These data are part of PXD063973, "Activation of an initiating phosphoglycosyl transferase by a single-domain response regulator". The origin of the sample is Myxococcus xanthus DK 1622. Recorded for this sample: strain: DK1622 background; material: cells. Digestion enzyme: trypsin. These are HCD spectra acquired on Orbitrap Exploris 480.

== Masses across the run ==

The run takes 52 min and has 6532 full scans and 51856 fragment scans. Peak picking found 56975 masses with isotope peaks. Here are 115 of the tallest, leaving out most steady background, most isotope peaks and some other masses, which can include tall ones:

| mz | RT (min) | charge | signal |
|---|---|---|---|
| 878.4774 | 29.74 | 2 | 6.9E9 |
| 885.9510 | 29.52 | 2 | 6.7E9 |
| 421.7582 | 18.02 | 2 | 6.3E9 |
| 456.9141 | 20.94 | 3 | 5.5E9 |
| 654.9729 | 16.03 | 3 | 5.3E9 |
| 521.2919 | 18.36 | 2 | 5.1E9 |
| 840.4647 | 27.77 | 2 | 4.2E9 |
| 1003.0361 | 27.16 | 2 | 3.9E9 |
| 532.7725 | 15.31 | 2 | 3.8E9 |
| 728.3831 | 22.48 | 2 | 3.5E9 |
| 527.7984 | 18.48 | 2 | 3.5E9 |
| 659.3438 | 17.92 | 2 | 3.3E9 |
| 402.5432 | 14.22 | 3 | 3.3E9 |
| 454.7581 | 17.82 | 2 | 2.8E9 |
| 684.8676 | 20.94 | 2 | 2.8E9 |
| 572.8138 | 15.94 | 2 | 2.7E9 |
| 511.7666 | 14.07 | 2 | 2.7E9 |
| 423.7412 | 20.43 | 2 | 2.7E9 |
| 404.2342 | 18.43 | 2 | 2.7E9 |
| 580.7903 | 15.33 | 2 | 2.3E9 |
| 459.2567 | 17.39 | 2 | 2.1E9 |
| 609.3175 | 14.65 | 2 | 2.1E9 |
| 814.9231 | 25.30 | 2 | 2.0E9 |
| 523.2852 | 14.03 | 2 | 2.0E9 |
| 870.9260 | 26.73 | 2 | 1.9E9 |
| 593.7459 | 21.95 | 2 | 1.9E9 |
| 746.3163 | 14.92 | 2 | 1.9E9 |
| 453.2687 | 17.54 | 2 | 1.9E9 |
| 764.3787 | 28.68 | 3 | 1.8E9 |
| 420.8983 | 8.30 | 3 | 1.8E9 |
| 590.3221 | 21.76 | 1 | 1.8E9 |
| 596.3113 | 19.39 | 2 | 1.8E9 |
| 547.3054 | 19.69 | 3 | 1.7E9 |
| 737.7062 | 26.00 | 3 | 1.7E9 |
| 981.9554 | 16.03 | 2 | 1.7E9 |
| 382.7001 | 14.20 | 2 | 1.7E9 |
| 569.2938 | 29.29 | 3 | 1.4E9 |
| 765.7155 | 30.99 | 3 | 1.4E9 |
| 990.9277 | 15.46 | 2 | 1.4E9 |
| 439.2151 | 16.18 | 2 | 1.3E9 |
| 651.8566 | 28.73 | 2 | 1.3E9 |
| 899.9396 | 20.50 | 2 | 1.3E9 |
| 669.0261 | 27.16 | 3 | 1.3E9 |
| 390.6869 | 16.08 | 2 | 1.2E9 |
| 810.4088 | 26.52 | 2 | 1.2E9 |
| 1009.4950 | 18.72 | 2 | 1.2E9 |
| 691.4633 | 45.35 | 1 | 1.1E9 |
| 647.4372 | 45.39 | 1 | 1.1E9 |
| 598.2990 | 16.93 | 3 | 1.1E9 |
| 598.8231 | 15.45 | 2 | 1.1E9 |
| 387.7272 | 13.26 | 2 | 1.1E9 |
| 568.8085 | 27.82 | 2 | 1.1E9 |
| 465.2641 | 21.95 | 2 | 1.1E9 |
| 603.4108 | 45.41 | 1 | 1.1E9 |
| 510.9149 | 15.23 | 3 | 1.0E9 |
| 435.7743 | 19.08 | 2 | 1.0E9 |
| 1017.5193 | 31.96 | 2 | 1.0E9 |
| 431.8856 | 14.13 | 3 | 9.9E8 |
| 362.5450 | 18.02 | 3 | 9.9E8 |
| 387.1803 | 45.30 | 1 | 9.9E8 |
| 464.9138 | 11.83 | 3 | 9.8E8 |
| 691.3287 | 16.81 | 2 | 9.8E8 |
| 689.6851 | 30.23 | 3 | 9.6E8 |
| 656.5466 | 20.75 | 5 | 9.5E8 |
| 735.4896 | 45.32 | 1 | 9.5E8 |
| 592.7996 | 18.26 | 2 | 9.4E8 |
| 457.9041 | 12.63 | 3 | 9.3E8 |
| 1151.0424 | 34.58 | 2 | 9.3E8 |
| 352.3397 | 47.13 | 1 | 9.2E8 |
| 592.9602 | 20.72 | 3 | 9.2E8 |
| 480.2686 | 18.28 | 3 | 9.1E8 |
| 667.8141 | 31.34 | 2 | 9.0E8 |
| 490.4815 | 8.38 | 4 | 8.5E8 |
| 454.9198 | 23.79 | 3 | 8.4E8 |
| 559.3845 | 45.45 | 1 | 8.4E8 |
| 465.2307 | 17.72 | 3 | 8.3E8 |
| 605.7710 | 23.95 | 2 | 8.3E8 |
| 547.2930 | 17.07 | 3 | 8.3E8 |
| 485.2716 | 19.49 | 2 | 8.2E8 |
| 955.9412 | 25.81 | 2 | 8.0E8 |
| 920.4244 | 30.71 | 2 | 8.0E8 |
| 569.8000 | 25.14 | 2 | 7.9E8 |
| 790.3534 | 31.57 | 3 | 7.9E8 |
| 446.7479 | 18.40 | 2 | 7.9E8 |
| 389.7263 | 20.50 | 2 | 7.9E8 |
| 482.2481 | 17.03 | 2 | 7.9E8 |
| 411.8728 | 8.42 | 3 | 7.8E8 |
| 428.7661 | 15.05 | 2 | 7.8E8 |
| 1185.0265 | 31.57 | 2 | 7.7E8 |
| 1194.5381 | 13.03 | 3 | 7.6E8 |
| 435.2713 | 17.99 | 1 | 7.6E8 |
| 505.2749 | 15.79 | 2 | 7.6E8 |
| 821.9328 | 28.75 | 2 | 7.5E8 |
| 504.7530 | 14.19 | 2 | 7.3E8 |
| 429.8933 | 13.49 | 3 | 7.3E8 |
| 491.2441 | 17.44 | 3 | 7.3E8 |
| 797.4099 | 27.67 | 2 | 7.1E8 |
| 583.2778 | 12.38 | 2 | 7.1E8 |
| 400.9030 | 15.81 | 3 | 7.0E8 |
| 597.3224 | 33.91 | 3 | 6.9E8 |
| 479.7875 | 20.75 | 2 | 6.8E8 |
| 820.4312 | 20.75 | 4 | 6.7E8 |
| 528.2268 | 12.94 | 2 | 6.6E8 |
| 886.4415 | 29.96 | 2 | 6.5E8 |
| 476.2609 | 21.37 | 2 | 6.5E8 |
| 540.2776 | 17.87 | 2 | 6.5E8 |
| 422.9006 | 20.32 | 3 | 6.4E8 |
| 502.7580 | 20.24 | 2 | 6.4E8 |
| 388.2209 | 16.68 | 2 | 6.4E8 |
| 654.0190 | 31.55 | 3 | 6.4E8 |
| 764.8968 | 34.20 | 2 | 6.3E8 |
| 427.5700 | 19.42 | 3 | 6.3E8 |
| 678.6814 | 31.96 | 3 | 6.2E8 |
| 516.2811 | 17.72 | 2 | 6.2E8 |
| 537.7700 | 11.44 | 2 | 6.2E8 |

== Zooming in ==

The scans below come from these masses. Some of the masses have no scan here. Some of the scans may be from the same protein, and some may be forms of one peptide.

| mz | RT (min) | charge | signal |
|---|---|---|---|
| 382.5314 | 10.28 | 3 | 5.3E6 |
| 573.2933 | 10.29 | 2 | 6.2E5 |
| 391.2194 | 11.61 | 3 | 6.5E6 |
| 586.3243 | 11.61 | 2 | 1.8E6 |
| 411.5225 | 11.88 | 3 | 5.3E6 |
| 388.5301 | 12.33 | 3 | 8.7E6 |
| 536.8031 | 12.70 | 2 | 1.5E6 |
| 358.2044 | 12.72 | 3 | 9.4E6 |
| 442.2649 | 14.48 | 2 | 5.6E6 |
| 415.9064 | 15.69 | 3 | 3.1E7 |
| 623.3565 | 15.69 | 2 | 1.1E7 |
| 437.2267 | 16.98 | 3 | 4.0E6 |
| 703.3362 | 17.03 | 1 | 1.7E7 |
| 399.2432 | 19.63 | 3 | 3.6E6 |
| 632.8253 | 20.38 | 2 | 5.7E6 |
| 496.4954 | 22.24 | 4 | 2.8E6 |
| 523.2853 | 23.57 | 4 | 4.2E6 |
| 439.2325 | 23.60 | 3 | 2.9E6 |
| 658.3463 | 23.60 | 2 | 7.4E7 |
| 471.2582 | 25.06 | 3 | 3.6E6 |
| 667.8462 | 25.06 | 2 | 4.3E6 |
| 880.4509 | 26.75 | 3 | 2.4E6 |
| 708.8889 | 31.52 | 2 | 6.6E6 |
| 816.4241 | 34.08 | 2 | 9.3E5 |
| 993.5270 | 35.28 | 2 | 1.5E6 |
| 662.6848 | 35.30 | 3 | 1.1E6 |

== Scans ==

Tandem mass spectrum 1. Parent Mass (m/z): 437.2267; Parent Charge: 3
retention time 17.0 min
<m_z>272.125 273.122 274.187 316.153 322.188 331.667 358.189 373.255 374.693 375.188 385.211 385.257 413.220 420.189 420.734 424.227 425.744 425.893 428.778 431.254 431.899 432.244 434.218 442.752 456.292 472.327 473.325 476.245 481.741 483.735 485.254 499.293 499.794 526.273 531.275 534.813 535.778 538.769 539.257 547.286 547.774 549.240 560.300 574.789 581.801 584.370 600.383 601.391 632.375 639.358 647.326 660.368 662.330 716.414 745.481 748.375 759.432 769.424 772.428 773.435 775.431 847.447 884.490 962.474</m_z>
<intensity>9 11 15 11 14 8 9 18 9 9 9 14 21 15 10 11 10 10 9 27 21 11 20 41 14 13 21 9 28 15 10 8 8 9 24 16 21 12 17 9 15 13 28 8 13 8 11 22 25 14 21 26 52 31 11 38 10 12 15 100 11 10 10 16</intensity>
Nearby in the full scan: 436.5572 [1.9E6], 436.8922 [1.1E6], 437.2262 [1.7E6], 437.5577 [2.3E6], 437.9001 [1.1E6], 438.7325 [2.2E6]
Fragment assignments: y6+ at 748.375, y8++ at 481.741, y4+ at 560.300, y9++ at 531.275, y5+ at 647.326, y8+ at 962.474, y10++ at 581.801, y7++ at 424.227, y7+ at 847.447, y6++ at 374.693
Suggested sequence: FTVDVTSPC[Carbamidomethyl]KR (confidence 90%)
From: Ribosomal protein L32p (MXAN_4774, Q1D337)

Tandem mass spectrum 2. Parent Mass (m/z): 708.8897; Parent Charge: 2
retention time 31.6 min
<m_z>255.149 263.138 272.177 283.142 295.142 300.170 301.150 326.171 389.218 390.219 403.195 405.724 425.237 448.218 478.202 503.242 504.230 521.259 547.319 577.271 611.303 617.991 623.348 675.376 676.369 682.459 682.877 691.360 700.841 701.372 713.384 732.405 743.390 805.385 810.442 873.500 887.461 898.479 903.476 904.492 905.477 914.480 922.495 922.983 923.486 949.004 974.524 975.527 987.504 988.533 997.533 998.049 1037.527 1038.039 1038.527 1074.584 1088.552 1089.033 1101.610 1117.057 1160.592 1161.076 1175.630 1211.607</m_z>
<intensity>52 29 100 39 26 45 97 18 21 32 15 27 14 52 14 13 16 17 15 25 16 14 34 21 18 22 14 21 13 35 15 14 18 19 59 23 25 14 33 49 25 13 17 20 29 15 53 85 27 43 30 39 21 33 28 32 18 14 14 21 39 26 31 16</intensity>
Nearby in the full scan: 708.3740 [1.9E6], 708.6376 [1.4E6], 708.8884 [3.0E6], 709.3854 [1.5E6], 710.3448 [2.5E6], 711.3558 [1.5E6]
Fragment assignments: y9+ at 974.524, y8+ at 903.476, y6+ at 675.376, b3-H2O+ at 326.171, b6-H2O+ at 611.303, y5+ at 547.319, b4-H2O+ at 425.237
Suggested sequence: ELTVADIQSALTR (confidence 90%)
From: Replication-associated recombination protein A (MXAN_2846, Q1D8G6)

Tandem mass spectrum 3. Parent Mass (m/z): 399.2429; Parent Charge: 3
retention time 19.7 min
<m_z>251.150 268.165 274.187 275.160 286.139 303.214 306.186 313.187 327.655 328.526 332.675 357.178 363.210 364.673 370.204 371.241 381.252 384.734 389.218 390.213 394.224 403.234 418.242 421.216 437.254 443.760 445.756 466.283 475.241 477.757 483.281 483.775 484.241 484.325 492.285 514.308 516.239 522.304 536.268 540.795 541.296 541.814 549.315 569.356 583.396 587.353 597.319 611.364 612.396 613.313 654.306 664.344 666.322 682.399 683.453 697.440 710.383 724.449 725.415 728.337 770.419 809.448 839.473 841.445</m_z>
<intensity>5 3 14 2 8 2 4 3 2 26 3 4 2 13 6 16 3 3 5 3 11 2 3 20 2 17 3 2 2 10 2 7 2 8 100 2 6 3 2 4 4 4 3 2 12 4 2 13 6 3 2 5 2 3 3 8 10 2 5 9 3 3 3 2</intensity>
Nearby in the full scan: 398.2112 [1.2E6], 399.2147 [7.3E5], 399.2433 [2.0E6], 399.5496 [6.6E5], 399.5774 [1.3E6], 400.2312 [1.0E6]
Fragment assignments: y8++ at 492.285, y8+++ at 328.526, y7++ at 443.760, y2+ at 274.187, y6++ at 394.224, internal-PVLRDE at 710.383, y8-NH3++ at 483.775, y9++ at 541.814, y6-NH3+ at 770.419, y8-H2O++ at 483.281, y3+ at 403.234
Suggested sequence: LVPVLRDEVR (confidence 99%)
From: ARG and Rhodanese-Phosphatase-superfamily-associated domain-containing protein (MXAN_3276, Q1D798)

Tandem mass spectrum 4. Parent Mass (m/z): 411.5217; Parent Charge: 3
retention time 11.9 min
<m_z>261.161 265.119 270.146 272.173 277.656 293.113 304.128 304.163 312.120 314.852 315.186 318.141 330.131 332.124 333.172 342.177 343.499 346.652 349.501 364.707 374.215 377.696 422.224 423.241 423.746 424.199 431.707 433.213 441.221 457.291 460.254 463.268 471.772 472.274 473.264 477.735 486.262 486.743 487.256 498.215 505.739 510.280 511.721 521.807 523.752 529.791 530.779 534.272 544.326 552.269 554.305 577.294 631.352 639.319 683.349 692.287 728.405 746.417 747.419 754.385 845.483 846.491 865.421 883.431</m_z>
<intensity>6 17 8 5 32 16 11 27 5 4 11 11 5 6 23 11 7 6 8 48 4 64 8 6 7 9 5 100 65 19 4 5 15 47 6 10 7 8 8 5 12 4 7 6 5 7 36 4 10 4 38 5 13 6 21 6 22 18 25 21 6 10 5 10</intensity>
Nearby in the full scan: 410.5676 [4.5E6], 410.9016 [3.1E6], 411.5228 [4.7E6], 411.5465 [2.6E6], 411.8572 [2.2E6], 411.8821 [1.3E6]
Fragment assignments: y7-H2O++ at 433.213, y3+ at 441.221, y6++ at 377.696, y4+ at 554.305, y4++ at 277.656, y2+ at 304.163, y5-H2O++ at 333.172, y6+ at 754.385, y5+ at 683.349, internal-YE-CO at 265.119, internal-YE at 293.113, y5++ at 342.177, y7+ at 883.431, y3-NH3+ at 424.199, y8+++ at 349.501, b3-H2O+ at 332.124, y7-H2O+ at 865.421, y8++ at 523.752, internal-EAE-H2O at 312.120, internal-EAE at 330.131
Suggested sequence: EGYEAEIHER (confidence 99%)
From: Replication-associated recombination protein A (MXAN_2846, Q1D8G6)

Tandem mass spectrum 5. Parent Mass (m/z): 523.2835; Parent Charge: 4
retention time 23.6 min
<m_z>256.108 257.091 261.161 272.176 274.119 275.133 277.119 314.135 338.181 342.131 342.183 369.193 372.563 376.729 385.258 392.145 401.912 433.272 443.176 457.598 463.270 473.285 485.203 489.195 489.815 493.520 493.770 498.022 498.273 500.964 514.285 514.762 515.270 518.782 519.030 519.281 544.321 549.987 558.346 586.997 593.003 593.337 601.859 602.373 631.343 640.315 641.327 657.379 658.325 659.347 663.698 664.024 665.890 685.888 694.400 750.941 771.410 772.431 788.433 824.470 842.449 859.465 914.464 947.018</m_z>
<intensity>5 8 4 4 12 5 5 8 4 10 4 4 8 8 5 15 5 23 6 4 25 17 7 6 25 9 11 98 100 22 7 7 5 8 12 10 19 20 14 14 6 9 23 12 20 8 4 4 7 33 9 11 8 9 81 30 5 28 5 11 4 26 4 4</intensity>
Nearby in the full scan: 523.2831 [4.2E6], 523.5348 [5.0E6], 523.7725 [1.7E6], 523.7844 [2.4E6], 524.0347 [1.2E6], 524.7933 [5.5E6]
Fragment assignments: y18++++ iso1 at 498.273, y18++++ at 498.022, y13++ at 694.400, y14++ at 750.941, y13+++ at 463.270, y9++ at 489.815, y8++ at 433.272, y11++ at 601.859, y14+++ at 500.964, y15+++ at 549.987, y17+++ at 631.343, internal-DEF at 392.145, y10++ at 558.346, precursor-NH3++++ at 519.030, y15++ at 824.470, precursor-NH3++++ iso1 at 519.281, internal-PDE at 342.131, y13-NH3++ at 685.888, y16+++ iso1 at 593.337, y18+++ at 663.698, y10+++ at 372.563, y12++ at 665.890, y7++ at 376.729, precursor-H2O++++ at 518.782, b3+ at 314.135, b4+ at 443.176, y16+++ at 593.003, internal-PDEF at 489.195, internal-EF at 277.119, y3+ at 385.258, internal-FI at 261.161, internal-SHL at 338.181, y12-NH3++ at 657.379
Suggested sequence: TPDEFIGQSHLLGPGRPLR (confidence 99%)
From: Replication-associated recombination protein A (MXAN_2846, Q1D8G6)

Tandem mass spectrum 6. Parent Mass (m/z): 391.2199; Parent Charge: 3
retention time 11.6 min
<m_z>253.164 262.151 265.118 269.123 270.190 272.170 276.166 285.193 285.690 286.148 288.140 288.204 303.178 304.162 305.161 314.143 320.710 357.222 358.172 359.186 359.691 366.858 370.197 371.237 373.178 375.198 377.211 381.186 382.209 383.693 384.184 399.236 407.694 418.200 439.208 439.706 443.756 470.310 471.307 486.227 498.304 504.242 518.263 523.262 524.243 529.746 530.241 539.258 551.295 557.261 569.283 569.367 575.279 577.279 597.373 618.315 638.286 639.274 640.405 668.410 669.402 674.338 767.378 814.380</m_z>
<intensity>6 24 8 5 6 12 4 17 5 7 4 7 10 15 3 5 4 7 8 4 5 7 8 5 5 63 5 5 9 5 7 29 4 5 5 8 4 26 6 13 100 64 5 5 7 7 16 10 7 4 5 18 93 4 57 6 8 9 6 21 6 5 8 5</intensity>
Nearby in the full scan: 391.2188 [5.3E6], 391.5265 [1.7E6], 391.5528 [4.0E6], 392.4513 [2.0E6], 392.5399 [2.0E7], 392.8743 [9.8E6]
Fragment assignments: b4+ at 498.304, y5+ at 575.279, y4+ at 504.242, y3+ at 375.198, b5+ at 597.373, b3+ at 399.236, a4+ at 470.310, b6+ at 668.410, y2+ at 304.162, y4-H2O+ at 486.227, b3-NH3+ at 382.209, y3-NH3+ at 358.172, y2-H2O+ at 286.148, b2-NH3+ at 253.164, b2+ at 270.190, a3+ at 371.237, y5++ at 288.140
Suggested sequence: IREVVAEAER (confidence 99%)
From: Replication-associated recombination protein A (MXAN_2846, Q1D8G6)

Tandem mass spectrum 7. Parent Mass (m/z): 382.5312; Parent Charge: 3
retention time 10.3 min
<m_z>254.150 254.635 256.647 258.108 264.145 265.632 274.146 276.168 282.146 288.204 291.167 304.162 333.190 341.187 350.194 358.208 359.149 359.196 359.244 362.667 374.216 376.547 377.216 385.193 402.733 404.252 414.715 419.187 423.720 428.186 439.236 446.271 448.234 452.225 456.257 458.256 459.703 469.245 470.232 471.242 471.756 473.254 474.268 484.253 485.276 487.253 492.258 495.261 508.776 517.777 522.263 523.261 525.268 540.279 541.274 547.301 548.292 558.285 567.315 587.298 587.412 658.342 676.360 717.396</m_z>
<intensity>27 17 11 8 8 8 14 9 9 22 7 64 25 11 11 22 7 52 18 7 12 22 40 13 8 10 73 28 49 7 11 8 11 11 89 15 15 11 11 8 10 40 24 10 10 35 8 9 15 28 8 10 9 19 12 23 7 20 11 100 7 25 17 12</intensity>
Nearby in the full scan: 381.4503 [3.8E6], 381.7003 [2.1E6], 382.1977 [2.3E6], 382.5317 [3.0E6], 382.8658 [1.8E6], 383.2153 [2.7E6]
Fragment assignments: y7-H2O++ at 414.715, y2+ at 304.162, y6++ at 359.196, y7++ at 423.720, y8++ at 473.254, y3+ at 419.187, y9++ at 508.776, y4++ at 274.146, y6+ at 717.396, y6-H2O++ at 350.194, b3-H2O+ at 282.146, y4-NH3++ at 265.632
Suggested sequence: EAVEGLKDER (confidence 99%)
From: Glycosyl transferase, group 2 family protein (MXAN_2359, Q1D9U4)

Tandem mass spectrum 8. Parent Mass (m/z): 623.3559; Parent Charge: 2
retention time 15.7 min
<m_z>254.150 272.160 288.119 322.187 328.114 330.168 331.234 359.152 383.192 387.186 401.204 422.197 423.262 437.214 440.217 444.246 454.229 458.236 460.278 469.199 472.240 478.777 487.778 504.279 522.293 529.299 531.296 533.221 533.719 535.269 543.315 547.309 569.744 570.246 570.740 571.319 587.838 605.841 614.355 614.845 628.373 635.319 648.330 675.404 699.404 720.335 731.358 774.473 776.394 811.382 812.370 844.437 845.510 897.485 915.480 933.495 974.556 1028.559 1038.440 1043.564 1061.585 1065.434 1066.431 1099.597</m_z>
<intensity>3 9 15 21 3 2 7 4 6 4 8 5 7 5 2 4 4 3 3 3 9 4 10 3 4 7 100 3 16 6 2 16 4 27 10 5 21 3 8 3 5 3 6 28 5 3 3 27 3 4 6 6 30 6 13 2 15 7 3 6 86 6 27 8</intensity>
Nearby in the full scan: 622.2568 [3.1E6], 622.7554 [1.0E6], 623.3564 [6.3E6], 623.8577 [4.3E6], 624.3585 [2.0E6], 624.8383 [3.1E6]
Fragment assignments: y10++ at 531.296, y10+ at 1061.585, y8+ at 845.510, y6+ at 675.404, y7+ at 774.473, y11++ at 587.838, y5+ at 547.309, y9+ at 974.556, internal-SEA at 288.119, b9+ at 915.480, y9++ at 487.778, b3+ at 272.160, b5+ at 472.240, b4+ at 401.204, precursor-H2O++ at 614.355, b11+ at 1099.597, b10+ at 1028.559, y3+ at 331.234, y5-H2O+ at 529.299, y8++ at 423.262, b4-H2O+ at 383.192, y10-H2O+ at 1043.564, b7+ at 699.404, a5+ at 444.246, y9-H2O++ at 478.777, internal-SEAV at 387.186, b5-H2O+ at 454.229, y10-H2O++ at 522.293, b3-H2O+ at 254.150, precursor-NH3++ at 614.845, y4+ at 460.278, internal-ISE at 330.168
Suggested sequence: AISEAVKSELAK (confidence 99%)
From: GatB/Yqey domain protein (MXAN_5202, Q1D1W8)

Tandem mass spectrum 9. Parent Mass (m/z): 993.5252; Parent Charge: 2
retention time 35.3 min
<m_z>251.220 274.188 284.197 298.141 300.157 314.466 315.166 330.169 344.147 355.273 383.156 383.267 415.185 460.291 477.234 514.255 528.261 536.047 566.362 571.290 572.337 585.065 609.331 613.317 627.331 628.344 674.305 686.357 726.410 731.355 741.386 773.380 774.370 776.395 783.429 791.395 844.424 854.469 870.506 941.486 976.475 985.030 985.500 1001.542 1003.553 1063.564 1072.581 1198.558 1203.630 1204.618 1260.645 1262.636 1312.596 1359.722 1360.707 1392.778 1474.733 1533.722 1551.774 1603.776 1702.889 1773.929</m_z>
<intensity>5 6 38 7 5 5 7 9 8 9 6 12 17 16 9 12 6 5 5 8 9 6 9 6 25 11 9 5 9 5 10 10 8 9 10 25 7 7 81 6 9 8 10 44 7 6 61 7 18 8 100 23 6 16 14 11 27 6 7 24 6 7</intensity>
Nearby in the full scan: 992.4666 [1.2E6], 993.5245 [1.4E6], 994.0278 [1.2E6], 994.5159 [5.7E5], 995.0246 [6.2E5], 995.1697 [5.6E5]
Fragment assignments: y12+ at 1260.645, y8+ at 870.506, y10+ at 1072.581, y9+ at 1001.542, b3+ at 284.197, y14+ at 1474.733, b6+ at 627.331, y15+ at 1603.776, y11+ at 1203.630, internal-AVED at 415.185, y4+ at 460.291, y13+ at 1359.722, b4+ at 383.267, b10+ at 985.500, b8+ at 783.429, b6-H2O+ at 609.331, a4+ at 355.273, b7+ at 726.410, internal-VED at 344.147, precursor-NH3++ at 985.030, internal-PEA at 298.141, y2+ at 274.188, internal-AVE at 300.157
Suggested sequence: VIAVEDVGMAMPEAISVVR (confidence 99%)
From: Replication-associated recombination protein A (MXAN_2846, Q1D8G6)

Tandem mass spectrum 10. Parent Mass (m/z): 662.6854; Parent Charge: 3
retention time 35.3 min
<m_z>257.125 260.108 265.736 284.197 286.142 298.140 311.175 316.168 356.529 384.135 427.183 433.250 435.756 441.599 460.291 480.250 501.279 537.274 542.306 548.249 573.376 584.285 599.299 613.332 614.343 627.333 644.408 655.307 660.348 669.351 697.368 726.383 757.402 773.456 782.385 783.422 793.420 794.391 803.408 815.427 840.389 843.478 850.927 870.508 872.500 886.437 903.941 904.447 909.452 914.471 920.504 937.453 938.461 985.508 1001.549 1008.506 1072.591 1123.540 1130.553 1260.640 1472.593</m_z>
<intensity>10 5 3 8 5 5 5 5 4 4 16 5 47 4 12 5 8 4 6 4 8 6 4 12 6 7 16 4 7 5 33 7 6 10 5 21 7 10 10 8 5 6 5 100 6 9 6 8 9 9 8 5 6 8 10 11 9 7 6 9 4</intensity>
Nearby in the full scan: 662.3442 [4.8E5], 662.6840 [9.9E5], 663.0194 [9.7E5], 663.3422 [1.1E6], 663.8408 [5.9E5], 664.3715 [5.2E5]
Same neutral mass as scan 9, in a different charge state and at about the same time. Shared peaks include scan 9's b6+, b8+, b10+, y4+, y8+, y9+, y10+ and y12+.
Fragment assignments: y8+ at 870.508, y8++ at 435.756, b8+ at 783.422, y6+ at 644.408, y4+ at 460.291, y9+ at 1001.549, y7+ at 773.456, y10+ at 1072.591, y12+ at 1260.640, b9+ at 914.471, y5+ at 573.376, b3+ at 284.197, b10+ at 985.508, y9++ at 501.279, b6+ at 627.333, internal-PEA at 298.140, internal-GMA at 260.108
Suggested sequence: VIAVEDVGMAMPEAISVVR (confidence 99%)
From: Replication-associated recombination protein A (MXAN_2846, Q1D8G6)

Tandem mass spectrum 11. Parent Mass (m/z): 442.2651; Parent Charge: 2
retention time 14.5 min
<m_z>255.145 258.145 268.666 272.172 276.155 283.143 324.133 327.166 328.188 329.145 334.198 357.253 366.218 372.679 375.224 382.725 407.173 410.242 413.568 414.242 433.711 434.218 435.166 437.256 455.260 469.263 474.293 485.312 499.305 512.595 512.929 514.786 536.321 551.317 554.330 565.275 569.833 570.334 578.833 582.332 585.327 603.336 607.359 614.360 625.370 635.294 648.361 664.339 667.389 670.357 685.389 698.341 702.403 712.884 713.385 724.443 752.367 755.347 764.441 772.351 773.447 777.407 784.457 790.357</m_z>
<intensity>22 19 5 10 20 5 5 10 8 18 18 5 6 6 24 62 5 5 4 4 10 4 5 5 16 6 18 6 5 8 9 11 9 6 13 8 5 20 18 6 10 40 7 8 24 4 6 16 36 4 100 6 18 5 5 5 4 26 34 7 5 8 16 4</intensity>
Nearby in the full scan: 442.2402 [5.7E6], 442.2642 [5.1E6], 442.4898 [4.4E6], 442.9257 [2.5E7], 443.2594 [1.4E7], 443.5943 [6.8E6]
Fragment assignments: y6+ at 685.389, y6-H2O+ at 667.389, internal-AEQ at 329.145, y6-H2O++ at 334.198, y7+ at 784.457, y5+ at 614.360, y4+ at 485.312, y3+ at 357.253
Suggested sequence: VVAEQLPK (confidence 80%)
From: Type VI secretion system-associated protein (MXAN_4802, Q1D310), if the peptide is right

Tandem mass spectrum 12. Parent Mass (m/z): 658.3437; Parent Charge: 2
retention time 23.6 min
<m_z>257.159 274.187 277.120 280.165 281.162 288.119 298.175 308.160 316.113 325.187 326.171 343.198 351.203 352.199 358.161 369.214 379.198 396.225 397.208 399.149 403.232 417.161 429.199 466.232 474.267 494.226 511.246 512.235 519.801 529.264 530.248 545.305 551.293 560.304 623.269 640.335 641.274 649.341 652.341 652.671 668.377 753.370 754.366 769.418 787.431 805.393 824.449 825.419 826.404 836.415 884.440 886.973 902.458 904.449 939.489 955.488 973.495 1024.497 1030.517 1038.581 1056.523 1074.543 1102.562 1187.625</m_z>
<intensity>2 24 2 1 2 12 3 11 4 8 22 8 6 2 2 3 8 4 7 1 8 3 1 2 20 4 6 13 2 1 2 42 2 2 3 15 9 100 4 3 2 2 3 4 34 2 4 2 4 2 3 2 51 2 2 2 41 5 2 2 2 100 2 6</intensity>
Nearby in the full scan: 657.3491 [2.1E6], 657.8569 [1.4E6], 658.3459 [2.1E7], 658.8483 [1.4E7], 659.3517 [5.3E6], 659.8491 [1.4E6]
Fragment assignments: precursor-H2O++ at 649.341, y10+ at 1074.543, y8+ at 902.458, y5+ at 545.305, y9+ at 973.495, y7+ at 787.431, y2+ at 274.187, b3-NH3+ at 326.171, y4+ at 474.267, b5-NH3+ at 512.235, internal-TAD at 288.119, b6-NH3+ at 641.274, b3+ at 343.198, y3+ at 403.232, b3-H2O+ at 325.187, b4-NH3+ at 397.208, b5-H2O+ at 511.246, y11+ at 1187.625, b10-H2O+ at 1024.497, b4-H2O+ at 396.225, internal-ADE at 316.113, y7-H2O+ at 769.418, y8-H2O+ at 884.440, internal-TADE at 417.161, b7-NH3+ at 754.366, internal-DEL at 358.161, y10-H2O+ at 1056.523, y2-NH3+ at 257.159, y9-H2O+ at 955.488, b5+ at 529.264, internal-ADEL at 429.199
Suggested sequence: QLTADELAAEVR (confidence 99%)
From: GatB/Yqey domain protein (MXAN_5202, Q1D1W8)

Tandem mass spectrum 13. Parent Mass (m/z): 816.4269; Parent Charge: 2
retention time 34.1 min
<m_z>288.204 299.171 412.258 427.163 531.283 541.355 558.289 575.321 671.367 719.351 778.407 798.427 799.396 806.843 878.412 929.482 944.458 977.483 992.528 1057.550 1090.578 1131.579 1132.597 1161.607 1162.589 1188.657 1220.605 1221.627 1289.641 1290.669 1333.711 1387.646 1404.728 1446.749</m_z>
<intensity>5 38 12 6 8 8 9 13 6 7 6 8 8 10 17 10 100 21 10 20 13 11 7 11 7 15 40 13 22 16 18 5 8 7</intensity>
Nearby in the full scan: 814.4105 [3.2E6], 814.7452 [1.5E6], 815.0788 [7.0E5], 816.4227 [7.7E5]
Fragment assignments: y8+ at 944.458, y10+ at 1220.605, b3+ at 299.171, y9+ at 1057.550, y11+ at 1333.711, b5+ at 575.321, b4+ at 412.258, b5-NH3+ at 558.289, y12+ at 1404.728, y6+ at 719.351, b6-NH3+ at 671.367
Suggested sequence: NLAIYLPQPFDANR (confidence 90%)
From: Type VI secretion system-associated protein (MXAN_4802, Q1D310)

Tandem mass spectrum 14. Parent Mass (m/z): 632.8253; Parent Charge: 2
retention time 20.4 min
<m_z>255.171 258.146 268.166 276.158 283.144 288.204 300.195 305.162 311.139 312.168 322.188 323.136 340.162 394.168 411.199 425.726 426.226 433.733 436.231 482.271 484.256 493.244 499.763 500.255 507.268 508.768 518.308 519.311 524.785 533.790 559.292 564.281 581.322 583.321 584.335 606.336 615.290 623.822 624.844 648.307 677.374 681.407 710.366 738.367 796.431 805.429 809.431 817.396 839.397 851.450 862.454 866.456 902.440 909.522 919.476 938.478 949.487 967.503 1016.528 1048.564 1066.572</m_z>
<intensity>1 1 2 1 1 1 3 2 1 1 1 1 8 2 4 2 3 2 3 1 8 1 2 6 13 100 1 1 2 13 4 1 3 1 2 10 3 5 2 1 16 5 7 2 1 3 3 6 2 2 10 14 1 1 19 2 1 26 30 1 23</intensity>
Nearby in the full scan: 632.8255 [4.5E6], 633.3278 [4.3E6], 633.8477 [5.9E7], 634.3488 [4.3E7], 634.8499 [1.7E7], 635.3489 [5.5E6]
Fragment assignments: y10++ at 508.768, y10+ at 1016.528, y9+ at 919.476, y6+ at 677.374, y4+ at 507.268, y5+ at 606.336, y8+ at 862.454, internal-PGGQ at 340.162, y10-NH3++ at 500.255, precursor-H2O++ at 623.822, internal-PGGQA at 411.199, y11++ at 559.292, y7+ at 805.429, y3+ at 436.231, y2-NH3+ at 305.162, y2+ at 322.188
Suggested sequence: FTPGGQAVANFR (confidence 99%)
From: Single-stranded DNA-binding protein (ssb, Q1DDE2)

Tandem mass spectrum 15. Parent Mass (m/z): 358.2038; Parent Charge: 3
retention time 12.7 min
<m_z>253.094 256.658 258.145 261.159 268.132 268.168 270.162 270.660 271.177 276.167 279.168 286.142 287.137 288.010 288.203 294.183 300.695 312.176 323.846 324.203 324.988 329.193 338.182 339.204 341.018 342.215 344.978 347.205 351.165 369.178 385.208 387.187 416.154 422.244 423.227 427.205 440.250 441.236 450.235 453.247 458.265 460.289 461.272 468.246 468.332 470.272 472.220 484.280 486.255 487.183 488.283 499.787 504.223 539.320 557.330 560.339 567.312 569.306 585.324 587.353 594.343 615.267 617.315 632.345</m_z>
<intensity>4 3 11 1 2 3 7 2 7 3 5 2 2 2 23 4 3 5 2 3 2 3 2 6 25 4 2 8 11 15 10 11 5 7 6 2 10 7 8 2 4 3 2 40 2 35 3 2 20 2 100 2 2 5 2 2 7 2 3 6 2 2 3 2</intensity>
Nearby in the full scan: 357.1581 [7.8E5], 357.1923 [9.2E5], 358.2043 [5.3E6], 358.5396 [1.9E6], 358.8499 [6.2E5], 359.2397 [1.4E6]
Fragment assignments: y4+ at 488.283, b4-H2O+ at 468.246, y4-H2O+ at 470.272, y2+ at 288.203, b4+ at 486.255, b3-H2O+ at 369.178, b3+ at 387.187, b2+ at 258.145, b8-NH3++ at 441.236, b5-H2O+ at 567.312, y2-NH3+ at 271.177, y5+ at 587.353, y5++ at 294.183, y3-NH3+ at 342.215, b5+ at 585.324, a5+ at 557.330
Suggested sequence: EKEVVEAIR (confidence 95%)
From: Glycosyl transferase, group 2 family protein (MXAN_2359, Q1D9U4)

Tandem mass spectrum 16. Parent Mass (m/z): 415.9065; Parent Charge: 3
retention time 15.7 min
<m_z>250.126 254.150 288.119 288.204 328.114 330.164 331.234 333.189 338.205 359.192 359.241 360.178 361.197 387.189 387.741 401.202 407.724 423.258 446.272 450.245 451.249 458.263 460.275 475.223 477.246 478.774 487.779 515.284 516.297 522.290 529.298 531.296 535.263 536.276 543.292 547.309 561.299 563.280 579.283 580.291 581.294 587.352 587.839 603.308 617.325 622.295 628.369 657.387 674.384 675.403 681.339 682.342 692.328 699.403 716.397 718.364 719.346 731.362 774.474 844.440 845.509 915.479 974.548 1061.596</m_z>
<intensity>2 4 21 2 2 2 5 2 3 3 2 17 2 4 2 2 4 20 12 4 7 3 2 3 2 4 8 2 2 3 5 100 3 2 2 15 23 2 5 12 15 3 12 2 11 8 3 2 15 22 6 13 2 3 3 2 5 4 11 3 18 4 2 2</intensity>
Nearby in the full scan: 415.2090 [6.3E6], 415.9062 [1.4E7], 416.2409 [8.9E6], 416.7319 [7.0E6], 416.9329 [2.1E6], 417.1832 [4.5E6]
The same neutral mass as scan 8, in a different charge state and at about the same time. The peaks in common include scan 8's y6+, y7+, y8+, y8++, y9+, y9++, y10++ and y11++.
Fragment assignments: y10++ at 531.296, y6+ at 675.403, internal-SEA at 288.119, y8++ at 423.258, y8+ at 845.509, y5+ at 547.309, y11++ at 587.839, y7+ at 774.474, y9++ at 487.779, y5-H2O+ at 529.298, y3+ at 331.234, b3-H2O+ at 254.150, y9-H2O++ at 478.774, internal-SEAV at 387.189, b9+ at 915.479, internal-KSEL at 458.263, y10-H2O++ at 522.290, b7+ at 699.403, y6++ at 338.205, y7++ at 387.741, y4+ at 460.275, y6-H2O+ at 657.387, b4+ at 401.202, internal-ISE at 330.164, y9+ at 974.548
Suggested sequence: AISEAVKSELAK (confidence 99%)
From: GatB/Yqey domain protein (MXAN_5202, Q1D1W8)

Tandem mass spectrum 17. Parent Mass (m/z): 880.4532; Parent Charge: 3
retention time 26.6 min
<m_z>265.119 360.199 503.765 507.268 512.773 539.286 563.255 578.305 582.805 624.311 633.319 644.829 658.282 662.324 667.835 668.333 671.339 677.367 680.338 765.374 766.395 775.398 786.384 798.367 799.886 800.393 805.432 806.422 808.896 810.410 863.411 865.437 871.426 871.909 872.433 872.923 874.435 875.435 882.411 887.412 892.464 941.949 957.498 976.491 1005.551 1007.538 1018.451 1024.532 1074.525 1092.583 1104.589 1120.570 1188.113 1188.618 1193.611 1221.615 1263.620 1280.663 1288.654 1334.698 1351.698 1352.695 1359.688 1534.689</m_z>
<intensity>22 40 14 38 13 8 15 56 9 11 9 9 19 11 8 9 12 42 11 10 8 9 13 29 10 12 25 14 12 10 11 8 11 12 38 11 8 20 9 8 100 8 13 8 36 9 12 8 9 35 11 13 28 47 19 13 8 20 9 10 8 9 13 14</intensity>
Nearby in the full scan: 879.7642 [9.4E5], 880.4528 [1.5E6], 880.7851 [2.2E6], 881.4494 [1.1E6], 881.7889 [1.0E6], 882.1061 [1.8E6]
Fragment assignments: y8+ at 892.464, y5+ at 578.305, y23++ iso1 at 1188.618, y6+ at 677.367, y3+ at 360.199, y4+ at 507.268, y9+ at 1005.551, y10+ at 1092.583, y23++ at 1188.113, y7+ at 805.432, b2+ at 265.119, y12+ at 1280.663, y8-NH3+ at 875.435, y11+ at 1193.611, b13+ at 1359.688, b16-H2O++ at 808.896, b13-H2O++ at 671.339, b13++ at 680.338, b15-H2O++ at 765.374, b12++ at 644.829, y13+ iso1 at 1352.695, b12+ at 1288.654, y13-NH3++ iso1 at 668.333, b10+ at 1074.525, b17++ at 874.435, y13+ at 1351.698, y13-NH3++ at 667.835, b17-H2O++ at 865.437, y12-NH3+ at 1263.620
Suggested sequence: YTPASRPVSDLTASTSISQVAFGQR (confidence 99%)
From: Type VI secretion system-associated protein (MXAN_4802, Q1D310)

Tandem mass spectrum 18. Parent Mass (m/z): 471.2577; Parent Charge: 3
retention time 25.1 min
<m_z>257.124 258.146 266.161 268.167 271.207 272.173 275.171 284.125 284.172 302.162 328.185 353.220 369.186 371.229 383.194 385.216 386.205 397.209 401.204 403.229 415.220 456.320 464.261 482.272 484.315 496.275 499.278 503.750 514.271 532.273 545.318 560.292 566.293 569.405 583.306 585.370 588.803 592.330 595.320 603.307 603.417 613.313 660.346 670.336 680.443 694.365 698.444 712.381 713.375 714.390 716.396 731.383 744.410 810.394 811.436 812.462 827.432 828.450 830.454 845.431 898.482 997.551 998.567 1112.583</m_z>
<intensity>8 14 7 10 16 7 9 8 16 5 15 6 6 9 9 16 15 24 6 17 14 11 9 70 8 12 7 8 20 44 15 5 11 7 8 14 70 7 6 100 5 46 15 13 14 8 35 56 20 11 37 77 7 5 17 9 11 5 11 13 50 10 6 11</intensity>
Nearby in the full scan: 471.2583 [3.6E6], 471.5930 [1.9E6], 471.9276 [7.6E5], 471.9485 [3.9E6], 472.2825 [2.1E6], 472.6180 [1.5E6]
Fragment assignments: y4+ at 482.272, y6+ at 712.381, y8+ at 898.482, y5+ at 613.313, b4-H2O+ at 397.209, y2+ at 284.172, y3+ at 385.216, internal-VID at 328.185, b4+ at 415.220, b5-H2O+ at 496.275, y10+ at 1112.583, y9+ at 997.551, y4-H2O+ at 464.261, y6-H2O+ at 694.365, b6-H2O+ at 583.306, y2-H2O+ at 266.161, y9++ at 499.278, internal-DVSV at 401.204
Suggested sequence: SVIDVSVVMPTHK (confidence 99%)
From: Glycosyl transferase, group 2 family protein (MXAN_2359, Q1D9U4)

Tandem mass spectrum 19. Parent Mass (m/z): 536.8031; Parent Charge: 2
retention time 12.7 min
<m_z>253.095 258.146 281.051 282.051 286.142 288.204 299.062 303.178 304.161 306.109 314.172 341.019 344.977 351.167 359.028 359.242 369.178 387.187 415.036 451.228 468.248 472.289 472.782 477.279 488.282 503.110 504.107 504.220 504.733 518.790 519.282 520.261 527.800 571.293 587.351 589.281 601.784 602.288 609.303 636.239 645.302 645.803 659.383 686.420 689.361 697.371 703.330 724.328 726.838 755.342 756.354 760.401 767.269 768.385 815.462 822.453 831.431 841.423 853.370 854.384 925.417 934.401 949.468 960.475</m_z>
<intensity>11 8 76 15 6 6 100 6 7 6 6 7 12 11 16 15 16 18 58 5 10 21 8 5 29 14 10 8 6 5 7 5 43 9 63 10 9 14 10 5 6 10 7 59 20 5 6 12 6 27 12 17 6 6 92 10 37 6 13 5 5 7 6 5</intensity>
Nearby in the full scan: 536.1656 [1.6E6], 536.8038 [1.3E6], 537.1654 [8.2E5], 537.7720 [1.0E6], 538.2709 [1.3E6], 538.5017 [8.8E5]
Same neutral mass as scan 15, in a different charge state and at about the same time. The peaks in common include scan 15's b2+, b3+, y2+, y4+ and y5+.
Fragment assignments: y7+ at 815.462, y5+ at 587.351, y6+ at 686.420, precursor-H2O++ at 527.800, y4+ at 488.282, y8++ at 472.289, b3+ at 387.187, b3-H2O+ at 369.178, y3+ at 359.242, b4-H2O+ at 468.248, b2+ at 258.146, internal-EAI at 314.172, y2+ at 288.204, b7-NH3+ at 768.385
Suggested sequence: EKEVVEAIR (confidence 99%)
From: Glycosyl transferase, group 2 family protein (MXAN_2359, Q1D9U4)

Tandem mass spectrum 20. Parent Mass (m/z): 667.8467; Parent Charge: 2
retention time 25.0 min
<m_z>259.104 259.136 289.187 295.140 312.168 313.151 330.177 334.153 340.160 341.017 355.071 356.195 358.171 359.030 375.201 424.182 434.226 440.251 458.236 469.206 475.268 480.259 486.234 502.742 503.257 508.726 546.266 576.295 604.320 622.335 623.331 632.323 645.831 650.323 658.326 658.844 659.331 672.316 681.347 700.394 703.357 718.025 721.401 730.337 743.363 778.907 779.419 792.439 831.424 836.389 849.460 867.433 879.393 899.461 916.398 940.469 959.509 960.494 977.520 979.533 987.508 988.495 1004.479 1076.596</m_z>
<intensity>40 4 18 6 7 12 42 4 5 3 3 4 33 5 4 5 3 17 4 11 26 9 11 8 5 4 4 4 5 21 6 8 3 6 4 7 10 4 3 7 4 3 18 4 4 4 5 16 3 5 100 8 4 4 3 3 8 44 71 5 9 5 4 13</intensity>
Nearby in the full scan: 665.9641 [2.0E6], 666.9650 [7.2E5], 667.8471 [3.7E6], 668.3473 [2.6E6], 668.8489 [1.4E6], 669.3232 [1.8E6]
Fragment assignments: y8+ at 849.460, y9+ at 977.520, y9-NH3+ at 960.494, a4+ at 330.177, b3+ at 259.104, b4+ at 358.171, y4+ at 475.268, y5+ at 622.335, y6+ at 721.401, y3+ at 289.187, y7+ at 792.439, y10+ at 1076.596, b5-NH3+ at 469.206, b5+ at 486.234, precursor-NH3++ at 659.331, precursor-H2O++ at 658.844, b4-H2O+ at 340.160, internal-VQGA at 356.195, internal-FW at 334.153, y4-NH3+ at 458.236, internal-GAVF at 375.201
Suggested sequence: GSNVQGAVFWAAK (confidence 99%)
From: Replication-associated recombination protein A (MXAN_2846, Q1D8G6)

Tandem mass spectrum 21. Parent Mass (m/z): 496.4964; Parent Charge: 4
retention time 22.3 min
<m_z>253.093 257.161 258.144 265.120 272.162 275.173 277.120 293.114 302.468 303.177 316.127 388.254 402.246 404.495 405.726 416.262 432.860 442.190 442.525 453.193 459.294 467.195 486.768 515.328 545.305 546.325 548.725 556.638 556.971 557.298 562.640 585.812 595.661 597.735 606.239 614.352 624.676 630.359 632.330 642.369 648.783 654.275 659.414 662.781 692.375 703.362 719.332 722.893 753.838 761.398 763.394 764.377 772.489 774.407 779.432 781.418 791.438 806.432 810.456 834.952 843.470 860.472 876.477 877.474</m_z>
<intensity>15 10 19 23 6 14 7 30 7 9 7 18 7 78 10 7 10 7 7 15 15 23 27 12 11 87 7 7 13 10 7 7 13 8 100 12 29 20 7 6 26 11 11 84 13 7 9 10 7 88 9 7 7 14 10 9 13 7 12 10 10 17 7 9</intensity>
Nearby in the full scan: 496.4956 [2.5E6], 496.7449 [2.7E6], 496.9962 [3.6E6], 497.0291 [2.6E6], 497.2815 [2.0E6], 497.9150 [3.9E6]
Fragment assignments: b10++ at 606.239, y5+ at 546.325, b11++ at 662.781, b10+++ at 404.495, b8++ at 467.195, y2-NH3+ at 258.144, y3+ at 388.254, y4+ at 459.294, b2+ at 253.093, y2+ at 275.173, y6+ at 659.414, b11-NH3++ at 654.275, y2-H2O+ at 257.161, b12++ at 719.332, b10-NH3++ at 597.735, b11+++ iso1 at 442.525, b11+++ at 442.190, b9++ at 548.725, y10-NH3++ at 585.812, b13-H2O++ at 753.838, y7+ at 772.489, b5++ at 277.120, internal-LSA at 272.162
Suggested sequence: HDKDGDQHYDLLSALQK (confidence 99%)
From: Replication-associated recombination protein A (MXAN_2846, Q1D8G6)
Probably mixed in: MVMDLVQR [z=2] - y2+ at 303.177, y3+ at 402.246, y4+ at 515.328, y5+ at 630.359, y6+ at 761.398

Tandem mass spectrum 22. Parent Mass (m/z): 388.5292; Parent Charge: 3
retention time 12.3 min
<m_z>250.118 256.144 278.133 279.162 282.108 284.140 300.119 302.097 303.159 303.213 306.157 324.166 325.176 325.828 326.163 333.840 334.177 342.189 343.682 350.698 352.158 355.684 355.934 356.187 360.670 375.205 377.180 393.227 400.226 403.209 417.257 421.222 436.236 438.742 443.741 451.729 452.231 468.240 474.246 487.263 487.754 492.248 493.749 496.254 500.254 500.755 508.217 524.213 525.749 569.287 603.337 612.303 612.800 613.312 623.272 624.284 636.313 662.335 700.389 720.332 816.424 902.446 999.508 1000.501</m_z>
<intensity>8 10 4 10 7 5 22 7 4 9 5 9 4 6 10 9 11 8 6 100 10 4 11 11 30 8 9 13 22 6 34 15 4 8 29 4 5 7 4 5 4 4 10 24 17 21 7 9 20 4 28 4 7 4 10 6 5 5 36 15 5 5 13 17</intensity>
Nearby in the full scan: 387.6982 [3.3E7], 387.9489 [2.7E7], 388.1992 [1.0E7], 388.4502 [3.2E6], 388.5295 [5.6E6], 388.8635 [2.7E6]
Fragment assignments: y9++ at 525.749, y9-CH4SO++ at 493.749, y6++ at 375.205, y8++ at 468.240, y4+ at 508.217, y5+ at 636.313, y8-CH4SO++ at 436.236
Suggested sequence: IDADLKDAM[Oxidation]R (confidence 90%)
From: GatB/Yqey domain protein (MXAN_5202, Q1D1W8)
Probably mixed in: GAPVSHPSDPWNKR [z=4] - y2+ at 303.213, y3+ at 417.257, y4+ at 603.337, y5+ at 700.389, y7+ at 902.446, y8+ at 999.508

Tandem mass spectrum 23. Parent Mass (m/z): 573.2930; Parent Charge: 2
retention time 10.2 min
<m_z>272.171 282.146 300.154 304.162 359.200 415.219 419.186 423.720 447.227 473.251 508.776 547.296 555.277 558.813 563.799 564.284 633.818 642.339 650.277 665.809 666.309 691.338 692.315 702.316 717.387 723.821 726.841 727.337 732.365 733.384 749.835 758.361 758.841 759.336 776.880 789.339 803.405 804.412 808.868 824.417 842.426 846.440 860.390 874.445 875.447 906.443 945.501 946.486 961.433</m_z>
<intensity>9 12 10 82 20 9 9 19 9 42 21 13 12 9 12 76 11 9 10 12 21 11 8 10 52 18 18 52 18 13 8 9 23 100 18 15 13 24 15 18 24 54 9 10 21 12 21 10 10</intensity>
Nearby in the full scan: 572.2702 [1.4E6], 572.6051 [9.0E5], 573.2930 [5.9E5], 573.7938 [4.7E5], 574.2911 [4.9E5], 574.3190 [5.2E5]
The same neutral mass as scan 7, at another charge and at about the same time. Shared peaks include scan 7's y2+, y3+, y6+, y6++, y7++, y8++ and y9++.
Fragment assignments: y2+ at 304.162, precursor-H2O++ at 564.284, y7+ at 846.440, y6+ at 717.387, y8++ at 473.251, b8+ at 842.426, y9++ at 508.776, y8+ at 945.501, y6++ at 359.200, y7++ at 423.720, b8-H2O+ at 824.417, b3-H2O+ at 282.146, b3+ at 300.154, y3+ at 419.186
Suggested sequence: EAVEGLKDER (confidence 99%)
From: Glycosyl transferase, group 2 family protein (MXAN_2359, Q1D9U4)

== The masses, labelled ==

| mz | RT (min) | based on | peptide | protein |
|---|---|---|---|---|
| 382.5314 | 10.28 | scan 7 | EAVEGLKDER | Glycosyl transferase, group 2 family protein (Q1D9U4) |
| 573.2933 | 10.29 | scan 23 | EAVEGLKDER | Glycosyl transferase, group 2 family protein (Q1D9U4) |
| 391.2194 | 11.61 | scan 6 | IREVVAEAER | Replication-associated recombination protein A (Q1D8G6) |
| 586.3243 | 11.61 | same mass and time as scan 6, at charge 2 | IREVVAEAER | Replication-associated recombination protein A (Q1D8G6) |
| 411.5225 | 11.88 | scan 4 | EGYEAEIHER | Replication-associated recombination protein A (Q1D8G6) |
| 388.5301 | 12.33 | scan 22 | IDADLKDAM[Oxidation]R | GatB/Yqey domain protein (Q1D1W8) |
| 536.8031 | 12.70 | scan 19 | EKEVVEAIR | Glycosyl transferase, group 2 family protein (Q1D9U4) |
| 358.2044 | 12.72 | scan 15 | EKEVVEAIR | Glycosyl transferase, group 2 family protein (Q1D9U4) |
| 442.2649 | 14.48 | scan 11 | VVAEQLPK (uncertain) | Type VI secretion system-associated protein (Q1D310), if the peptide is right |
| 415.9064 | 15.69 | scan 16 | AISEAVKSELAK | GatB/Yqey domain protein (Q1D1W8) |
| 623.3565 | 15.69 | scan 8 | AISEAVKSELAK | GatB/Yqey domain protein (Q1D1W8) |
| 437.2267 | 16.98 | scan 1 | FTVDVTSPC[Carbamidomethyl]KR | Ribosomal protein L32p (Q1D337) |
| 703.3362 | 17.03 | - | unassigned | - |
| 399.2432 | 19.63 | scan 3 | LVPVLRDEVR | ARG and Rhodanese-Phosphatase-superfamily-associated domain-containing protein (Q1D798) |
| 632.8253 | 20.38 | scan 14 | FTPGGQAVANFR | ssb |
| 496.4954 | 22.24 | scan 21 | HDKDGDQHYDLLSALQK | Replication-associated recombination protein A (Q1D8G6) |
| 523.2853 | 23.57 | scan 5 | TPDEFIGQSHLLGPGRPLR | Replication-associated recombination protein A (Q1D8G6) |
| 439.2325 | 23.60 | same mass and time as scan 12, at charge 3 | QLTADELAAEVR | GatB/Yqey domain protein (Q1D1W8) |
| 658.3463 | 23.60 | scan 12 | QLTADELAAEVR | GatB/Yqey domain protein (Q1D1W8) |
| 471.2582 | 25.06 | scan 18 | SVIDVSVVMPTHK | Glycosyl transferase, group 2 family protein (Q1D9U4) |
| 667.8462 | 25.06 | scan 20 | GSNVQGAVFWAAK | Replication-associated recombination protein A (Q1D8G6) |
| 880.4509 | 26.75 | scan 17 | YTPASRPVSDLTASTSISQVAFGQR | Type VI secretion system-associated protein (Q1D310) |
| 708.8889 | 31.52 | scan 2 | ELTVADIQSALTR | Replication-associated recombination protein A (Q1D8G6) |
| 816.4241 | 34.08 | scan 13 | NLAIYLPQPFDANR | Type VI secretion system-associated protein (Q1D310) |
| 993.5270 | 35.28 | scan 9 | VIAVEDVGMAMPEAISVVR | Replication-associated recombination protein A (Q1D8G6) |
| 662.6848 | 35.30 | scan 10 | VIAVEDVGMAMPEAISVVR | Replication-associated recombination protein A (Q1D8G6) |

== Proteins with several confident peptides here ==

- Scans 2, 4, 5, 6, 9, 10, 20 and 21: 7 peptides of Replication-associated recombination protein A (MXAN_2846, Q1D8G6). These scans cover residues 28-46, 95-104, 169-181, 249-265, 269-281, 297-315 and 421-430 of its 444 residues.
- Scans 7, 15, 18, 19 and 23: 3 peptides of Glycosyl transferase, group 2 family protein (MXAN_2359, Q1D9U4). These scans cover residues 11-23, 25-33 and 58-67 of its 292 residues.
- Scans 8, 12, 16 and 22: 3 peptides of GatB/Yqey domain protein (MXAN_5202, Q1D1W8). These scans cover residues 31-40, 118-129 and 162-173 of its 175 residues.
- Scans 13 and 17: 2 peptides of Type VI secretion system-associated protein (MXAN_4802, Q1D310). These scans cover residues 129-153 and 429-442 of its 455 residues. Scan 11 may belong here too.